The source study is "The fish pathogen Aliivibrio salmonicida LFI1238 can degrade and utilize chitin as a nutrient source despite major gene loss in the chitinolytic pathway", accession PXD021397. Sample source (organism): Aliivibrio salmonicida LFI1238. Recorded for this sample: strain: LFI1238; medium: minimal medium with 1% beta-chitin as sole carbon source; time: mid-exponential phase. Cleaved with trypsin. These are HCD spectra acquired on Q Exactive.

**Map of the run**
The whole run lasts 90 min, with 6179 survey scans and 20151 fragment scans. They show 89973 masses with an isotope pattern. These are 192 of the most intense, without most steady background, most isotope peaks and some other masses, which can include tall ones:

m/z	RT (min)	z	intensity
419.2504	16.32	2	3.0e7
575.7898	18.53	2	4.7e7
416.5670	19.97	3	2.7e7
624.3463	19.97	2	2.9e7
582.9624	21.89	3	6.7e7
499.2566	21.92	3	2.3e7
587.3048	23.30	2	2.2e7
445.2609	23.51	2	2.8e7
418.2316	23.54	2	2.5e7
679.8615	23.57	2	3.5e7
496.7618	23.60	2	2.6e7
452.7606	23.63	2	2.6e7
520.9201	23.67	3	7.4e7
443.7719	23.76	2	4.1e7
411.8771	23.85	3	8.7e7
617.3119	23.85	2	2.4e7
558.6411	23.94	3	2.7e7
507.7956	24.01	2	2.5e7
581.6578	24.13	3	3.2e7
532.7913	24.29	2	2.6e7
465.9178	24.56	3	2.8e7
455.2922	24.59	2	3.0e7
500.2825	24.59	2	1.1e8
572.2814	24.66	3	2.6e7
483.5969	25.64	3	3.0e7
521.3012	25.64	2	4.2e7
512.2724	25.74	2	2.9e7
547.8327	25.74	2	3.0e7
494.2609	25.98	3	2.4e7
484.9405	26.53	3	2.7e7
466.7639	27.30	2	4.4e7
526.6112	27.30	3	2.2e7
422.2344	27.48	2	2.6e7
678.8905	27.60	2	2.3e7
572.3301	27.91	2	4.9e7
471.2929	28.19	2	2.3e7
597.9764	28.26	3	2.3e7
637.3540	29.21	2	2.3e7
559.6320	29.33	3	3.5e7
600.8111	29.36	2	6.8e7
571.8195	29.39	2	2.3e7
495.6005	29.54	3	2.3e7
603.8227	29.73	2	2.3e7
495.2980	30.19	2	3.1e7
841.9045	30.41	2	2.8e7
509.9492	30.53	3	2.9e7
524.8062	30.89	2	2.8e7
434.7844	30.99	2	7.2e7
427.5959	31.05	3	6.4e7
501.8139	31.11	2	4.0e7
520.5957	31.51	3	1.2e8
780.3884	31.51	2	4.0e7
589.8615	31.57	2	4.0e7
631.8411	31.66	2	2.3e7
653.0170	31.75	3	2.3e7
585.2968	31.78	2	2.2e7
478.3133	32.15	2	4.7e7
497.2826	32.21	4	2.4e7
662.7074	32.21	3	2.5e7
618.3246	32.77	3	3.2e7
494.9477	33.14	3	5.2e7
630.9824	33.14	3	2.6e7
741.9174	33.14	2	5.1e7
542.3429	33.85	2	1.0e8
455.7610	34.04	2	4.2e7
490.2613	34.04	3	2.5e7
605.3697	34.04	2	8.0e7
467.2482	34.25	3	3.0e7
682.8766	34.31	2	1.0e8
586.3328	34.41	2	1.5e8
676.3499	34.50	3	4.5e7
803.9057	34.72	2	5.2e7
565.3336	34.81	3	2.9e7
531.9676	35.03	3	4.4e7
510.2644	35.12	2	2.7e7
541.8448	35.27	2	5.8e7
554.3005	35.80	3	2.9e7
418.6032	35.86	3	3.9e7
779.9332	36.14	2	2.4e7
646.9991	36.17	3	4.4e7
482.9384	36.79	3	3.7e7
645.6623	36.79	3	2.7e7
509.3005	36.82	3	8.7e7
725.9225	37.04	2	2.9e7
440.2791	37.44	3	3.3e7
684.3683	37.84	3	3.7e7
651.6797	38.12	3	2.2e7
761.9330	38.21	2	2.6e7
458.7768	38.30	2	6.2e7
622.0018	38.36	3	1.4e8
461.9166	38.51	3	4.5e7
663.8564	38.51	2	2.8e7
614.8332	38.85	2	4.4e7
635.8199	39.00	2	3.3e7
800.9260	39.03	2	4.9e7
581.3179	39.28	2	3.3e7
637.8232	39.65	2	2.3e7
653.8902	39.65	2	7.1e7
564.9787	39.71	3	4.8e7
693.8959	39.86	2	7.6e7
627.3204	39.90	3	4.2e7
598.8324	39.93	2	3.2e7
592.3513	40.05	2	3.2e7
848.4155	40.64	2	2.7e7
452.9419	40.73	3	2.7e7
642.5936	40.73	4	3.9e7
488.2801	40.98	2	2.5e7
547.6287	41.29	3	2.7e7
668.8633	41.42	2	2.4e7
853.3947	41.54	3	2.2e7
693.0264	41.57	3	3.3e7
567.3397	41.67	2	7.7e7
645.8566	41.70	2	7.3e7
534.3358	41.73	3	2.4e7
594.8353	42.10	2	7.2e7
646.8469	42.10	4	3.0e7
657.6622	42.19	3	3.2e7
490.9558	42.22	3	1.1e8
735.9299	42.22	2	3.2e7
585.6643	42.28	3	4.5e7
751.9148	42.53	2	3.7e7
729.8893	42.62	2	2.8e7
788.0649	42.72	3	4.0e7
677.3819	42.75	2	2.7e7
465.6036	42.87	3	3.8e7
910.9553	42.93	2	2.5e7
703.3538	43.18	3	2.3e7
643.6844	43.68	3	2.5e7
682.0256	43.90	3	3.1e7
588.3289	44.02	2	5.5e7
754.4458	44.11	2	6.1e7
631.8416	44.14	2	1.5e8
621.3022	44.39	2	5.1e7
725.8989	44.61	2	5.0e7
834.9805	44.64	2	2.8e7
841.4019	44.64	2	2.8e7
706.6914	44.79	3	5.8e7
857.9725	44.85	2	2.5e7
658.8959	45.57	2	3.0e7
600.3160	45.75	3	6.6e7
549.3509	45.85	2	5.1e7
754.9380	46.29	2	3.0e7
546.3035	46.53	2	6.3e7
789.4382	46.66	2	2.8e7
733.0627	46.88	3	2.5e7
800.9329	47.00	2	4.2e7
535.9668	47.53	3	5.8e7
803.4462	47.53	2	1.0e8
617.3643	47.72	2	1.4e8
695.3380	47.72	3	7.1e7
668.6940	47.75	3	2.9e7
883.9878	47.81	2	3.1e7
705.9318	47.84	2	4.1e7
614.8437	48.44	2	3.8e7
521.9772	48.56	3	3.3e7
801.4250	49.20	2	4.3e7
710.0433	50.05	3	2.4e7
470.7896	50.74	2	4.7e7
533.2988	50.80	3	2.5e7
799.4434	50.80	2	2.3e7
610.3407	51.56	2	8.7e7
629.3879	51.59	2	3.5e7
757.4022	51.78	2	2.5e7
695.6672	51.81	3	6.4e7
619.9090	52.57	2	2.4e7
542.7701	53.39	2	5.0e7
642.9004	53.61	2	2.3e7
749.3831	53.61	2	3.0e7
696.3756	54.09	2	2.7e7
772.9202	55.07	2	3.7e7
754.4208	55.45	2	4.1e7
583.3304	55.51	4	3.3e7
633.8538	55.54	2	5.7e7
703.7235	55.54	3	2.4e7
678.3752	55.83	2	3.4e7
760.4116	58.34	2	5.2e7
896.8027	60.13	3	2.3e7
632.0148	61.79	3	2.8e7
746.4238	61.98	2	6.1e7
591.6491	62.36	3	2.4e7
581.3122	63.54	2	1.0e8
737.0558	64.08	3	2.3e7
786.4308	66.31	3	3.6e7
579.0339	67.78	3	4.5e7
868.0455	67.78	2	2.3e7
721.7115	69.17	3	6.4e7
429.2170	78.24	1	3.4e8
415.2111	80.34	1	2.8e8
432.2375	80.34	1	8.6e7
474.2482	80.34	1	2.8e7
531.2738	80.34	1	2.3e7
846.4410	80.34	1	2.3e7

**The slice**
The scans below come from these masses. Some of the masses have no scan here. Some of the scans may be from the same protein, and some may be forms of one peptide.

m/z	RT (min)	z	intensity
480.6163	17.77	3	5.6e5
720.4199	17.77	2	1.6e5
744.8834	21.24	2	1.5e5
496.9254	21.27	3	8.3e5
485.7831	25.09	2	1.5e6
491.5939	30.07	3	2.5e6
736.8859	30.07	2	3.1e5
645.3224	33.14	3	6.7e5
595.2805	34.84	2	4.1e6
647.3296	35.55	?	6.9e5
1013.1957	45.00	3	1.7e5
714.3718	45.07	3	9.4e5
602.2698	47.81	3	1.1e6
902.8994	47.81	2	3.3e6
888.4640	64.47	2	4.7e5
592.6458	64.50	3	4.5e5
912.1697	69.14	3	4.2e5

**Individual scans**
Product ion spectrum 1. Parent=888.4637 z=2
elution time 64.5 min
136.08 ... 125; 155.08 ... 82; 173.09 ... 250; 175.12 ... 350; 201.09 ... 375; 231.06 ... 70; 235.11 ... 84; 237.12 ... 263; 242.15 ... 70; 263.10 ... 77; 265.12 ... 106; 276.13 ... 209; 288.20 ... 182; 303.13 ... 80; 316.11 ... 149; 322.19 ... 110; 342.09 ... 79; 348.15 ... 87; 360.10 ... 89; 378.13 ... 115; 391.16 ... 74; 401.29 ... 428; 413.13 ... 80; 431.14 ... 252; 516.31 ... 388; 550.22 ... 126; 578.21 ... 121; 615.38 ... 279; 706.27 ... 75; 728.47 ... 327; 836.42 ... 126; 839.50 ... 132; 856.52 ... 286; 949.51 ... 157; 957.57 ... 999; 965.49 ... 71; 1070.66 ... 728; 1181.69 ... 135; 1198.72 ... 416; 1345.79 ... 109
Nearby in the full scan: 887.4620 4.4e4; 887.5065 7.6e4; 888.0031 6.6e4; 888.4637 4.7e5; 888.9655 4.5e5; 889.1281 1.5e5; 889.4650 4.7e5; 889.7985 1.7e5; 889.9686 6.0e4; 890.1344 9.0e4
Candidates, best first:
#1 AEDDFQLTQLVDILR	secure, 99%
From: Nucleotide-binding protein VSAL_I1728 (VSAL_I1728, B6EN03)
Peaks accounted for: 957.57 is y8; 1070.66 is y9; 401.29 is y3; 1198.72 is y10; 516.31 is y4; 201.09 is b2; 175.12 is y1; 728.47 is y6; 856.52 is y7; 615.38 is y5; 431.14 is b4; 173.09 is a2; 276.13 is internal FQ; 288.20 is y2; 316.11 is b3; 1181.69 is y10-NH3; 839.50 is y7-NH3; 550.22 is a5; 578.21 is b5; 378.13 is internal DDF; 1345.79 is y11; 360.10 is internal EDD; 235.11 is internal DF-CO; 413.13 is b4-H2O; 342.09 is internal EDD-H2O; 263.10 is internal DF; 706.27 is b6; 391.16 is internal DFQ; 231.06 is internal DD; 242.15 is internal QL

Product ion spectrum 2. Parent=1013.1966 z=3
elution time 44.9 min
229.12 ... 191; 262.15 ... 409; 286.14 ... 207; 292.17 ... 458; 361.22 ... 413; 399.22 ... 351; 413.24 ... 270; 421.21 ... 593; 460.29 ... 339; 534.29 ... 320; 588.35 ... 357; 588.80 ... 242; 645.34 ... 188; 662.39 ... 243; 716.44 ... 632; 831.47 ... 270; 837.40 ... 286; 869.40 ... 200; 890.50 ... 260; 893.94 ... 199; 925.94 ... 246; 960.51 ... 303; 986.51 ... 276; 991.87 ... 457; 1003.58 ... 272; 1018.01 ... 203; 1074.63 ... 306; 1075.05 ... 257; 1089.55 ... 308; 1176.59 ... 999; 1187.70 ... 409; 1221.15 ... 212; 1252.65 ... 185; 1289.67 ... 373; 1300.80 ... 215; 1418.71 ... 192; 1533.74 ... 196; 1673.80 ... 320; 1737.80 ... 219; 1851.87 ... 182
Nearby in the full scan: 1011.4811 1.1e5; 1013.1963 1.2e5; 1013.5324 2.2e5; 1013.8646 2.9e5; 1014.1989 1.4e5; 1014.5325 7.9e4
Candidates, best first: no peptide assigned

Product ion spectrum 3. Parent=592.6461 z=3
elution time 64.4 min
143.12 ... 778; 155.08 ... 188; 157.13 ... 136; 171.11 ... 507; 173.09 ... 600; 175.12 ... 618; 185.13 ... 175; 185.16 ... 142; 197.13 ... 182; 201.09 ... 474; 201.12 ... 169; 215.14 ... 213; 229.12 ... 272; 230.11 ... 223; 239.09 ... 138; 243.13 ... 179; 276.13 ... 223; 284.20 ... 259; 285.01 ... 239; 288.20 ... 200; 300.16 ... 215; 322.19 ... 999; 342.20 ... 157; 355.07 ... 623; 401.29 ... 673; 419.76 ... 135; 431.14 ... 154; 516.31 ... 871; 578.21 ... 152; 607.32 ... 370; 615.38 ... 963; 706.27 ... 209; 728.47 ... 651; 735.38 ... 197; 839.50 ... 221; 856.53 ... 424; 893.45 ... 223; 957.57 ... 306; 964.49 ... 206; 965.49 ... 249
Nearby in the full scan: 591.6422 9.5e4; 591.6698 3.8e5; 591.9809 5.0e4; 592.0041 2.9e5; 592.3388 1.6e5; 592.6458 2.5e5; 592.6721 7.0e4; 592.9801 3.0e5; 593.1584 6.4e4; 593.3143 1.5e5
Same neutral mass as scan 1, in a different charge state and at about the same time. The peaks in common include scan 1's y1, y2, y3, y4, y5, y6, y7 and y8.
Candidates, best first:
#1 AEDDFQLTQLVDILR	secure, 99%
From: Nucleotide-binding protein VSAL_I1728 (VSAL_I1728, B6EN03)
Peaks accounted for: 615.38 is y5; 516.31 is y4; 401.29 is y3; 728.47 is y6; 175.12 is y1; 173.09 is a2; 201.09 is b2; 856.53 is y7; 957.57 is y8; 229.12 is internal DI; 276.13 is internal FQ; 230.11 is internal TQ; 839.50 is y7-NH3; 215.14 is internal LT; 706.27 is b6; 288.20 is y2; 197.13 is internal LT-H2O; 201.12 is internal DI-CO; 342.20 is internal DIL; 431.14 is b4; 578.21 is b5; 419.76 is y7-H2O^2+

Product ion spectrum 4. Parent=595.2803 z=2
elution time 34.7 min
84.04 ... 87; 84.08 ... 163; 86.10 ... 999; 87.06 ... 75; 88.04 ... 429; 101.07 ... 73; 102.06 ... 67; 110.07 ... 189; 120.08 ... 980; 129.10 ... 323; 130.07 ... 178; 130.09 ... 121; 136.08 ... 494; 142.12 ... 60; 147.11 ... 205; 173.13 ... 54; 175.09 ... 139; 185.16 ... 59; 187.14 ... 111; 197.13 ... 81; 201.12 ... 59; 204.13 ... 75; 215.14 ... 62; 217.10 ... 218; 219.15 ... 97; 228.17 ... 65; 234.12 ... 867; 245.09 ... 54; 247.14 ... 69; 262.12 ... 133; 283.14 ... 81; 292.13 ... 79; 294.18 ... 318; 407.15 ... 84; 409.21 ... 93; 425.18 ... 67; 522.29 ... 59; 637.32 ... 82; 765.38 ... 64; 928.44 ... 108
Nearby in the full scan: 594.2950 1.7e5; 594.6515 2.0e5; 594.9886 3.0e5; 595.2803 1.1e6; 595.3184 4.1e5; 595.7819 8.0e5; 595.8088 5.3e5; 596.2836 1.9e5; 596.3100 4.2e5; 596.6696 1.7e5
Candidates, best first:
#1 NFYQDIDFK	secure, 99%
From: Nucleotide-binding protein VSAL_I1728 (VSAL_I1728, B6EN03)
Peaks accounted for: 86.10 is imm(L/I); 120.08 is imm(F); 234.12 is a2; 136.08 is imm(Y); 88.04 is imm(D); 129.10 is y1-H2O; 294.18 is y2; 147.11 is y1; 84.08 is imm(K-NH3); 262.12 is b2; 130.09 is y1-NH3; 928.44 is y7; 409.21 is y3; 84.04 is imm(Q-NH3); 407.15 is internal YQD; 637.32 is y5; 292.13 is internal YQ; 87.06 is a1; 101.07 is imm(Q); 425.18 is b3; 765.38 is y6; 522.29 is y4; 245.09 is b2-NH3

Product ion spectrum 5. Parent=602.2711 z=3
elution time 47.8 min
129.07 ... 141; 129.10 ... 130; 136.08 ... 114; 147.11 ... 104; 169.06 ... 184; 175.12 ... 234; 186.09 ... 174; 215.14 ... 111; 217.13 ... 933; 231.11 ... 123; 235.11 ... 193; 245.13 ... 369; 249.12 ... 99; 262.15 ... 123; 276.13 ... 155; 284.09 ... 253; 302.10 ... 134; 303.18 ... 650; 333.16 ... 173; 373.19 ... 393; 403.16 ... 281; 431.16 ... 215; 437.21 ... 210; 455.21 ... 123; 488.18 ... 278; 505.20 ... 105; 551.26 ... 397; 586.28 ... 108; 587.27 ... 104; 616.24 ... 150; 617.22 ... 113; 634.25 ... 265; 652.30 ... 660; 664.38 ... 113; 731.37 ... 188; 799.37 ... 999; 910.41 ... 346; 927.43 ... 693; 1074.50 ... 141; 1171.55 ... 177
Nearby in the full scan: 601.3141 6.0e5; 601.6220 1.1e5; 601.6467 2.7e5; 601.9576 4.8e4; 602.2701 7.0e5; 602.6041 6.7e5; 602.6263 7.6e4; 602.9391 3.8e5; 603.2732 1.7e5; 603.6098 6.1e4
Candidates, best first:
#1 EGDFGQPFQFTNFRD	secure, 99%
From: Nucleotide-binding protein VSAL_I1728 (VSAL_I1728, B6EN03)
Peaks accounted for: 799.37 is y6; 217.13 is internal PF-CO; 927.43 is y7; 652.30 is y5; 551.26 is y4; 373.19 is internal QPF; 245.13 is internal PF; 910.41 is y7-NH3; 488.18 is b5-H2O; 634.25 is b6; 284.09 is b3-H2O; 431.16 is b4-H2O; 437.21 is y3; 169.06 is b2-H2O; 1171.55 is y9; 186.09 is internal GQ; 333.16 is internal FGQ; 276.13 is y4^2+; 616.24 is b6-H2O; 1074.50 is y8; 302.10 is b3; 455.21 is y7-H2O^2+; 231.11 is internal FT-H2O; 617.22 is b6-NH3; 586.28 is y9^2+; 249.12 is internal FT

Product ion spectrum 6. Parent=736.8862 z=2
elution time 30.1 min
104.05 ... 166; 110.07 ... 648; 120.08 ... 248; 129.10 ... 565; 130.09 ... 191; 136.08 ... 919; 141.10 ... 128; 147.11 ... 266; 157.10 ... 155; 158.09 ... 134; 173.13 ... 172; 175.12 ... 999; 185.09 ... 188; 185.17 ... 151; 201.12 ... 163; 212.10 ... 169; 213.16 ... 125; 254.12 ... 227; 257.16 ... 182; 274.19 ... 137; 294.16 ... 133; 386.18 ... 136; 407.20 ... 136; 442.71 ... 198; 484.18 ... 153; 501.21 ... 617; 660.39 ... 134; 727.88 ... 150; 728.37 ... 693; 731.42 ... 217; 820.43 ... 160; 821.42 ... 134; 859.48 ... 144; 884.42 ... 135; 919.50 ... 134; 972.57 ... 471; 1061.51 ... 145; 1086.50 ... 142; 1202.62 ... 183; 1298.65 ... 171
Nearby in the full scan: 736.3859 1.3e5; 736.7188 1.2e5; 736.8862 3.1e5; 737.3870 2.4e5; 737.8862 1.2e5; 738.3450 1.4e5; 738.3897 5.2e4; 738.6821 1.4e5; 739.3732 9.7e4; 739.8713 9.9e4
Candidates, best first:
#1 NRDDLQAAMAIVR	secure, 99%
From: Nucleotide-binding protein VSAL_I1728 (VSAL_I1728, B6EN03)
Peaks accounted for: 175.12 is y1; 728.37 is parent-NH3^2+; 501.21 is b4; 972.57 is y9; 254.12 is b2-NH3; 731.42 is y7; 442.71 is b8^2+; 1202.62 is y11; 257.16 is y2-NH3; 1298.65 is b12; 104.05 is imm(M); 484.18 is b4-NH3; 185.17 is internal IV-CO; 727.88 is parent-H2O^2+; 859.48 is y8; 1086.50 is b10; 274.19 is y2; 407.20 is b7^2+; 386.18 is b3; 884.42 is b8; 660.39 is y6; 158.09 is y1-NH3; 213.16 is internal IV

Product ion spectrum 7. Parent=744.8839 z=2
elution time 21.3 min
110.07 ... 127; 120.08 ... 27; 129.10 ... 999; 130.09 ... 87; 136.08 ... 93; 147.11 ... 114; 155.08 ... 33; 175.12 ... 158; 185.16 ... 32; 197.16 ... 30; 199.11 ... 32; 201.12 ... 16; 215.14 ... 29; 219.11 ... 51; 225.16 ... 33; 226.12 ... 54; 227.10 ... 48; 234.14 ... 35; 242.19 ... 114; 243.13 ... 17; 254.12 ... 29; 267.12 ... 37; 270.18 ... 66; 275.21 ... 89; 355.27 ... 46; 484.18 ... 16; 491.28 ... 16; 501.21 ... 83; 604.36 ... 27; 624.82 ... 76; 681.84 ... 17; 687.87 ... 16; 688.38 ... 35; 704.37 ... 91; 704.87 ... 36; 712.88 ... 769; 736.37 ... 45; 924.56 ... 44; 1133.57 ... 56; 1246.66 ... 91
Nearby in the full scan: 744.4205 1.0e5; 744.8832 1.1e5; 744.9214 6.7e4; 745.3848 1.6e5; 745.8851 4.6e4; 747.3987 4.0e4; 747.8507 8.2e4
Candidates, best first:
#1 NRDDLQAAM(ox)AIVR	probable, 90%
From: Nucleotide-binding protein VSAL_I1728 (VSAL_I1728, B6EN03)
Peaks accounted for: 712.88 is parent-CH4SO^2+; 175.12 is y1; 501.21 is b4; 736.37 is parent-NH3^2+; 924.56 is y9-CH4SO; 254.12 is b2-NH3; 687.87 is y12^2+; 484.18 is b4-NH3

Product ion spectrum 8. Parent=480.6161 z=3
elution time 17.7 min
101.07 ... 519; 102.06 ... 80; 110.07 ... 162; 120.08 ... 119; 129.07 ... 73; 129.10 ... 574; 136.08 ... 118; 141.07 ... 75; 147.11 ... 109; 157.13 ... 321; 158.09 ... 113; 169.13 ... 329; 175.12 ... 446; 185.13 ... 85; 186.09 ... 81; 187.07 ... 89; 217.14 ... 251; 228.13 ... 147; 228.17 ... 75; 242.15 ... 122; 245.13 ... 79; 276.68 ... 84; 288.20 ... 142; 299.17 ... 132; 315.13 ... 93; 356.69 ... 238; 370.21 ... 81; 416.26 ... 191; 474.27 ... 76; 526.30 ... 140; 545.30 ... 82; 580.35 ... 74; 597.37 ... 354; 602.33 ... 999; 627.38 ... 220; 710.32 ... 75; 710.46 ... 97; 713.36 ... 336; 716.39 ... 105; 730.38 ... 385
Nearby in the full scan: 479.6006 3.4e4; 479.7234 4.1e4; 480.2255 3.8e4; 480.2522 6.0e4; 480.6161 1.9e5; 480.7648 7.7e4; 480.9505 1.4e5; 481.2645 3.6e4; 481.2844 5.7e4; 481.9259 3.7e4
Candidates, best first:
#1 VKVQAAIQGEQLR	secure, 98%
From: Nucleotide-binding protein VSAL_I1728 (VSAL_I1728, B6EN03)
Peaks accounted for: 602.33 is y5; 101.07 is imm(Q); 175.12 is y1; 730.38 is y6; 597.37 is b6; 713.36 is y6-NH3; 157.13 is internal AI-CO; 356.69 is y6-H2O^2+; 416.26 is y3; 228.13 is internal VQ; 288.20 is y2; 299.17 is internal VQA; 242.15 is internal IQ; 158.09 is y1-NH3; 710.46 is b7; 315.13 is internal QGE; 187.07 is internal GE; 185.13 is internal AI; 545.30 is y4; 186.09 is internal QG; 370.21 is internal VQAA; 102.06 is imm(E); 228.17 is b2; 580.35 is b6-NH3

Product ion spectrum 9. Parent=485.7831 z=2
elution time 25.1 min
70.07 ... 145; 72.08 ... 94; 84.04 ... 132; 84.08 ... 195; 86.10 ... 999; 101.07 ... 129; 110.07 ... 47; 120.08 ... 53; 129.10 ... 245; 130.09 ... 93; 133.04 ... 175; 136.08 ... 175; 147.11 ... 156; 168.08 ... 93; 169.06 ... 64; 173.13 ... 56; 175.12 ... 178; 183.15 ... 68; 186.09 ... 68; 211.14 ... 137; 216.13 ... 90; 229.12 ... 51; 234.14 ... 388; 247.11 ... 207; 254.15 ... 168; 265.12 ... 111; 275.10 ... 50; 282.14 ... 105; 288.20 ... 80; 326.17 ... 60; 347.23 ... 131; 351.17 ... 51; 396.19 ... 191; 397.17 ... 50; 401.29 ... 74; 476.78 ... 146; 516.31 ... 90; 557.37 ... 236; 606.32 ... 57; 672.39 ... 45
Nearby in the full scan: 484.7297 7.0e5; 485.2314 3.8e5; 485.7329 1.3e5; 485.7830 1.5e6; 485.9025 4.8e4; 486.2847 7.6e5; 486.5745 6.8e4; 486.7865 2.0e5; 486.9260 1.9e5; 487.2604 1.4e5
Candidates, best first:
#1 QGIDPLISK	secure, 99%
From: Nucleotide-binding protein VSAL_I1728 (VSAL_I1728, B6EN03)
Peaks accounted for: 86.10 is imm(L/I); 234.14 is y2; 129.10 is y1-H2O; 557.37 is y5; 84.08 is imm(K-NH3); 396.19 is b4-H2O; 147.11 is y1; 476.78 is parent-H2O^2+; 70.07 is imm(P); 211.14 is internal PL; 84.04 is imm(Q-NH3); 347.23 is y3; 101.07 is a1; 282.14 is b3-NH3; 130.09 is y1-NH3; 168.08 is b2-H2O; 216.13 is y2-H2O; 186.09 is b2; 183.15 is internal PL-CO; 169.06 is b2-NH3; 326.17 is internal IDP; 606.32 is b6-H2O; 229.12 is internal ID; 397.17 is b4-NH3; 672.39 is y6

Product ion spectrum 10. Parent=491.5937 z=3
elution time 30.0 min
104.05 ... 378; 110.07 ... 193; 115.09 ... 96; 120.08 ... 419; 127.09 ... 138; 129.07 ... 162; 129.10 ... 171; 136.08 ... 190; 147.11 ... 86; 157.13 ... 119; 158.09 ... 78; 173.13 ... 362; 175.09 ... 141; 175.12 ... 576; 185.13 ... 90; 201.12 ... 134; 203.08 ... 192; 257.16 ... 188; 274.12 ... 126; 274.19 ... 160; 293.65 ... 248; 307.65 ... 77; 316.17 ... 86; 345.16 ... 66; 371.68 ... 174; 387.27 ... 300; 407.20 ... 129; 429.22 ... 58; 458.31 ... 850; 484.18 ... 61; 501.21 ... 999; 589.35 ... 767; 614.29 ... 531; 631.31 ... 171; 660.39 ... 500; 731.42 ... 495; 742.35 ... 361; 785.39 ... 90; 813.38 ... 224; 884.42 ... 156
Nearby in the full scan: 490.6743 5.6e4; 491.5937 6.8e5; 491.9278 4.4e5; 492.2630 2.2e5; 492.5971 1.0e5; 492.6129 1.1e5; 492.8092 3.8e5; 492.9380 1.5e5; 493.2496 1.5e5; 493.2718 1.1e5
The same neutral mass as scan 6, at another charge and at about the same time. Shared peaks include scan 6's b4, b7^2+, b8, y1, y2, y6 and y7.
Candidates, best first:
#1 NRDDLQAAMAIVR	secure, 99%
From: Nucleotide-binding protein VSAL_I1728 (VSAL_I1728, B6EN03)
Peaks accounted for: 501.21 is b4; 458.31 is y4; 589.35 is y5; 175.12 is y1; 614.29 is b5; 660.39 is y6; 731.42 is y7; 104.05 is imm(M); 742.35 is b6; 387.27 is y3; 813.38 is b7; 203.08 is internal AM; 257.16 is y2-NH3; 371.68 is b6^2+; 274.19 is y2; 884.42 is b8; 175.09 is internal AM-CO; 407.20 is b7^2+; 274.12 is internal AAM; 157.13 is internal AI-CO; 785.39 is a7; 185.13 is internal AI; 316.17 is internal MAI; 158.09 is y1-NH3; 307.65 is b5^2+; 345.16 is internal AAMA; 484.18 is b4-NH3

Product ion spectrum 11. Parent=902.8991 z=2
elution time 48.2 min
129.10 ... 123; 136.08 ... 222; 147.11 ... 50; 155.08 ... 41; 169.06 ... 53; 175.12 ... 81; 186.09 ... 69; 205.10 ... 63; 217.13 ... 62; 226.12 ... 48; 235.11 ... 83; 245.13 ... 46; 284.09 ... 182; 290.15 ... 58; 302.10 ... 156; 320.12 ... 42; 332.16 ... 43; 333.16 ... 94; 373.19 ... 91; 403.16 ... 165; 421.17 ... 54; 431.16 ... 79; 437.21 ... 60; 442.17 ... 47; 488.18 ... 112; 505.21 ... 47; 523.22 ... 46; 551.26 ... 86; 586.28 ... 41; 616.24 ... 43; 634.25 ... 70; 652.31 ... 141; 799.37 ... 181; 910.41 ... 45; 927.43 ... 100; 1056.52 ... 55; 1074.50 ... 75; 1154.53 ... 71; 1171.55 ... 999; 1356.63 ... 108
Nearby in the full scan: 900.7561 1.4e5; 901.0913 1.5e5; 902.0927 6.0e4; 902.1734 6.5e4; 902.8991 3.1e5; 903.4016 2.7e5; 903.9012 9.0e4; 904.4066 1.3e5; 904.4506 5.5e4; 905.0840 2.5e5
Same neutral mass as scan 5, in a different charge state and at about the same time. The peaks in common include scan 5's y3, y4, y5, y6, y7, y8, y9 and y9^2+.
Candidates, best first:
#1 EGDFGQPFQFTNFRD	secure, 99%
From: Nucleotide-binding protein VSAL_I1728 (VSAL_I1728, B6EN03)
Peaks accounted for: 1171.55 is y9; 284.09 is b3-H2O; 799.37 is y6; 302.10 is b3; 652.31 is y5; 488.18 is b5-H2O; 1356.63 is y11; 927.43 is y7; 333.16 is internal FGQ; 373.19 is internal QPF; 551.26 is y4; 431.16 is b4-H2O; 1074.50 is y8; 1154.53 is y9-NH3; 634.25 is b6; 186.09 is internal GQ; 205.10 is internal FG; 217.13 is internal PF-CO; 437.21 is y3; 290.15 is y2; 169.06 is b2-H2O; 226.12 is internal QP; 245.13 is internal PF; 910.41 is y7-NH3; 616.24 is b6-H2O; 320.12 is internal GDF; 586.28 is y9^2+

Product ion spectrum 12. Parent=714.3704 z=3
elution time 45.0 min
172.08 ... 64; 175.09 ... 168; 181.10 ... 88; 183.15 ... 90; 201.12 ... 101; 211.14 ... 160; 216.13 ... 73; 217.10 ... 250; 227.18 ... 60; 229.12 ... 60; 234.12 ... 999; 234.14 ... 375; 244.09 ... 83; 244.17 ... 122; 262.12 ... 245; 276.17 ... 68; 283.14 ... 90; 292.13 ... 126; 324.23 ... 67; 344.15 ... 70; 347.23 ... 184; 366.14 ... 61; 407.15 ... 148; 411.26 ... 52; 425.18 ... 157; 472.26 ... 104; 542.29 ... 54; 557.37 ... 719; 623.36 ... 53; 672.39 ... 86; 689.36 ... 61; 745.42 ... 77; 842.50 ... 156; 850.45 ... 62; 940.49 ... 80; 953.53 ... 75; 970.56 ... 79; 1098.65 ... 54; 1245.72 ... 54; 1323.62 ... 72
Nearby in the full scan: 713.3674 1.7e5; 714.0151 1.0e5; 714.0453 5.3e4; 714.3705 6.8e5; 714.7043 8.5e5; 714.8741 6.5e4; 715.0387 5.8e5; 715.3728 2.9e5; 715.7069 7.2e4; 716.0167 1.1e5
Compared with scan 4, this peptide measures about 951.54 Da heavier. Shared peaks include scan 4's b2 and b3. Moved by the same mass: scan 4's y1 to 1098.65 (y10 here), y2 to 1245.72 (y11 here).
Candidates, best first:
#1 NFYQDIDFKQGIDPLISK	secure, 99%
From: Nucleotide-binding protein VSAL_I1728 (VSAL_I1728, B6EN03)
Peaks accounted for: 234.12 is a2; 557.37 is y5; 234.14 is y2; 262.12 is b2; 347.23 is y3; 211.14 is internal PL; 425.18 is b3; 842.50 is y8; 407.15 is internal YQD; 292.13 is internal YQ; 201.12 is internal IS; 183.15 is internal PL-CO; 672.39 is y6; 244.09 is internal QD; 940.49 is y16^2+; 970.56 is y9; 953.53 is y9-NH3; 216.13 is y2-H2O; 344.15 is internal DID; 276.17 is internal FK; 324.23 is internal PLI; 850.45 is y15-NH3^2+; 227.18 is internal LI; 229.12 is internal DI; 1245.72 is y11; 1098.65 is y10; 623.36 is y11^2+; 411.26 is internal PLIS

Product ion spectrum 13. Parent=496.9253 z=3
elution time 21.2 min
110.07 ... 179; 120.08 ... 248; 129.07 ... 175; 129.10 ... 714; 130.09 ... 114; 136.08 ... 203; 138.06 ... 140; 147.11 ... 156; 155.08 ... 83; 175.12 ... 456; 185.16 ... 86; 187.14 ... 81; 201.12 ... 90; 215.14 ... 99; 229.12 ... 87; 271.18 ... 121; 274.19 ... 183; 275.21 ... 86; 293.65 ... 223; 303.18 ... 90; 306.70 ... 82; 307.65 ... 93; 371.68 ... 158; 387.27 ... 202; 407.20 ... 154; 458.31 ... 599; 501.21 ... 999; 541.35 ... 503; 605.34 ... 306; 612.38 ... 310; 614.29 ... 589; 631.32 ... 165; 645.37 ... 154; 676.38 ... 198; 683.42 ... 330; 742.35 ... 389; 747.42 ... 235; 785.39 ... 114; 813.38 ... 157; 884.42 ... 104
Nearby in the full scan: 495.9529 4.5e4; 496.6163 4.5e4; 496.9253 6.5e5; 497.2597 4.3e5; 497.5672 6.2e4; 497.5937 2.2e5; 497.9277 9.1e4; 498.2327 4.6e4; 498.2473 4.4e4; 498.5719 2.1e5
Relative to scan 10, this peptide measures about 15.99 Da heavier. Recurring here: that scan's b6^2+, b7, b7^2+, b8, y1, y2, y3 and y4. Shifted by that mass: that scan's y5 to 605.34, y6 to 676.38, y7 to 747.42.
Candidates, best first:
#1 NRDDLQAAM(ox)AIVR	secure, 99%
From: Nucleotide-binding protein VSAL_I1728 (VSAL_I1728, B6EN03)
Peaks accounted for: 501.21 is b4; 458.31 is y4; 614.29 is b5; 541.35 is y5-CH4SO; 175.12 is y1; 742.35 is b6; 683.42 is y7-CH4SO; 612.38 is y6-CH4SO; 605.34 is y5; 747.42 is y7; 387.27 is y3; 676.38 is y6; 274.19 is y2; 371.68 is b6^2+; 813.38 is b7; 407.20 is b7^2+; 271.18 is y5-CH4SO^2+; 785.39 is a7; 884.42 is b8; 307.65 is b5^2+; 201.12 is internal DL-CO; 303.18 is y5^2+; 229.12 is internal DL

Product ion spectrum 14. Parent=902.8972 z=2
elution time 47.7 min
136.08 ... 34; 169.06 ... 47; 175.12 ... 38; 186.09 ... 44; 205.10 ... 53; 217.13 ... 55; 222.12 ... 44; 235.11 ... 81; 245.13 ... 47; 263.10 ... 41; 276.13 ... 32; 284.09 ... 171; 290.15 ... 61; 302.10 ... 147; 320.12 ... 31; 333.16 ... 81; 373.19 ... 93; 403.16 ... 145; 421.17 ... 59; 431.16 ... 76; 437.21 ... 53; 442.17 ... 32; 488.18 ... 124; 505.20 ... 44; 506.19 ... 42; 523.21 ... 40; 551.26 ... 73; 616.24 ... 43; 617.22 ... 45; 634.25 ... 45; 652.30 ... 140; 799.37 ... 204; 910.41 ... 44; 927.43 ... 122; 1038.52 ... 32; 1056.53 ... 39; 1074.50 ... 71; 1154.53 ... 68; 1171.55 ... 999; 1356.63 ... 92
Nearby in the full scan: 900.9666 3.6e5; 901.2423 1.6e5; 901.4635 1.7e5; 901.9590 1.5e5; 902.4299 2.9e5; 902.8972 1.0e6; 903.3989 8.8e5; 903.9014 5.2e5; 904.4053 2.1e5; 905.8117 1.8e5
Same precursor as scan 11 and at about the same time. The peaks in common include scan 11's y3, y4, y5, y6, y7, y8, y9 and y11.
Candidates, best first:
#1 EGDFGQPFQFTNFRD	secure, 99%
From: Nucleotide-binding protein VSAL_I1728 (VSAL_I1728, B6EN03)
Peaks accounted for: 1171.55 is y9; 799.37 is y6; 284.09 is b3-H2O; 302.10 is b3; 652.30 is y5; 488.18 is b5-H2O; 927.43 is y7; 373.19 is internal QPF; 1356.63 is y11; 333.16 is internal FGQ; 235.11 is internal DF-CO; 431.16 is b4-H2O; 551.26 is y4; 1074.50 is y8; 1154.53 is y9-NH3; 290.15 is y2; 217.13 is internal PF-CO; 205.10 is internal FG; 437.21 is y3; 245.13 is internal PF; 169.06 is b2-H2O; 634.25 is b6; 617.22 is b6-NH3; 186.09 is internal GQ; 910.41 is y7-NH3; 616.24 is b6-H2O; 506.19 is b5; 263.10 is internal DF; 276.13 is internal FQ; 320.12 is internal GDF

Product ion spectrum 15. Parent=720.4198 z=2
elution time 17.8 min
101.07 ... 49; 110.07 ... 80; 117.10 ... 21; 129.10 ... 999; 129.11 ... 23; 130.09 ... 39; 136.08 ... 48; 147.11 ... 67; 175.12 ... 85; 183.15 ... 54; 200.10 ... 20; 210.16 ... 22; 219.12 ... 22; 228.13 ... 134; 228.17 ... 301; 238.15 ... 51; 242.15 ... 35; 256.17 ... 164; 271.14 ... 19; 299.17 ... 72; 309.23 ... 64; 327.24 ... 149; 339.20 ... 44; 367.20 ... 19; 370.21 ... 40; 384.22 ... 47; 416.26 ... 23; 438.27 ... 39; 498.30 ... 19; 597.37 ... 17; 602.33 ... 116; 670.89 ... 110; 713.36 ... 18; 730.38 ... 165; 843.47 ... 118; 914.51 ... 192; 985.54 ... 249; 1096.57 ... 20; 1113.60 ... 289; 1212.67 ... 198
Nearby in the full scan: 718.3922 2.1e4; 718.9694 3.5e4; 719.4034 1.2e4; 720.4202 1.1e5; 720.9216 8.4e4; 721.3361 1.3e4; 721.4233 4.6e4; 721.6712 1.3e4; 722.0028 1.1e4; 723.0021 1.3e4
The same neutral mass as scan 8, in a different charge state and at about the same time. Recurring here: scan 8's b2, b6, y1, y3, y5 and y6.
Candidates, best first:
#1 VKVQAAIQGEQLR	secure, 99%
From: Nucleotide-binding protein VSAL_I1728 (VSAL_I1728, B6EN03)
Peaks accounted for: 228.17 is b2; 1113.60 is y10; 985.54 is y9; 1212.67 is y11; 914.51 is y8; 730.38 is y6; 256.17 is internal AAI; 327.24 is b3; 228.13 is internal VQ; 843.47 is y7; 602.33 is y5; 670.89 is y12^2+; 175.12 is y1; 299.17 is internal VQA; 309.23 is b3-H2O; 101.07 is imm(Q); 384.22 is internal QAAI; 370.21 is internal VQAA; 438.27 is b4-NH3; 242.15 is internal IQ; 416.26 is y3; 210.16 is b2-H2O; 200.10 is internal QA; 1096.57 is y10-NH3; 271.14 is internal QAA; 713.36 is y6-NH3; 597.37 is b6

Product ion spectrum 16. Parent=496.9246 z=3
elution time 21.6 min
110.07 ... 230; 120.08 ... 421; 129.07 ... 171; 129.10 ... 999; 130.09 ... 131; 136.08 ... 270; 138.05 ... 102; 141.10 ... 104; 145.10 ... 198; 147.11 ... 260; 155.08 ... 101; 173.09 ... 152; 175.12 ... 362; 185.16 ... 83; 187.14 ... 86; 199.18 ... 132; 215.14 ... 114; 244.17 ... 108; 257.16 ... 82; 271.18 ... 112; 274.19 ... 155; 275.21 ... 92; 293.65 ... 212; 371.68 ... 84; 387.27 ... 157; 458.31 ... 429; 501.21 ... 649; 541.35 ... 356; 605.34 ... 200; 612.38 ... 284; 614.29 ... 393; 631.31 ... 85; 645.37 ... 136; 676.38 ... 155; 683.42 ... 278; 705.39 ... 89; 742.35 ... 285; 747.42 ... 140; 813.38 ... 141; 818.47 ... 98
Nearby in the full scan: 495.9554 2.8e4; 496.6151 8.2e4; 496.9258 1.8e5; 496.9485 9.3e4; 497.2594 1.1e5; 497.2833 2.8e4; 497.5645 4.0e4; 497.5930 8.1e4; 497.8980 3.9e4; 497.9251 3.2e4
Same precursor as scan 13 and at about the same time. The peaks in common include scan 13's b7, y1, y2, y3, y4, y5, y6 and y7.
Candidates, best first:
#1 NRDDLQAAM(ox)AIVR	secure, 99%
From: Nucleotide-binding protein VSAL_I1728 (VSAL_I1728, B6EN03)
Peaks accounted for: 501.21 is b4; 458.31 is y4; 614.29 is b5; 175.12 is y1; 541.35 is y5-CH4SO; 742.35 is b6; 612.38 is y6-CH4SO; 683.42 is y7-CH4SO; 605.34 is y5; 387.27 is y3; 274.19 is y2; 676.38 is y6; 813.38 is b7; 747.42 is y7; 371.68 is b6^2+; 257.16 is y2-NH3

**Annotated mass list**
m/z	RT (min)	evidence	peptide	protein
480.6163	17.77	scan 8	VKVQAAIQGEQLR	VSAL_I1728
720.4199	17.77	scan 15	VKVQAAIQGEQLR	VSAL_I1728
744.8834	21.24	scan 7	NRDDLQAAM(ox)AIVR	VSAL_I1728
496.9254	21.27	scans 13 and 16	NRDDLQAAM(ox)AIVR	VSAL_I1728
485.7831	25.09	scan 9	QGIDPLISK	VSAL_I1728
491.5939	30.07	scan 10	NRDDLQAAMAIVR	VSAL_I1728
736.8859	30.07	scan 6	NRDDLQAAMAIVR	VSAL_I1728
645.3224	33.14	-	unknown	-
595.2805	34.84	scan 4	NFYQDIDFK	VSAL_I1728
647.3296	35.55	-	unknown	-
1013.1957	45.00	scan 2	unknown	-
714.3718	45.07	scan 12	NFYQDIDFKQGIDPLISK	VSAL_I1728
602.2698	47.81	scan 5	EGDFGQPFQFTNFRD	VSAL_I1728
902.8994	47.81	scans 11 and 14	EGDFGQPFQFTNFRD	VSAL_I1728
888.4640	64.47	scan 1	AEDDFQLTQLVDILR	VSAL_I1728
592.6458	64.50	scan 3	AEDDFQLTQLVDILR	VSAL_I1728
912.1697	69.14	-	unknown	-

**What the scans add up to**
- Scans 1, 3, 4, 5, 6, 7, 8, 9, 10, 11, 12, 13, 14, 15 and 16: 7 peptides of Nucleotide-binding protein VSAL_I1728 (VSAL_I1728, B6EN03). These scans cover residues 50-64, 88-105, 116-128 and 133-160 of its 160 residues.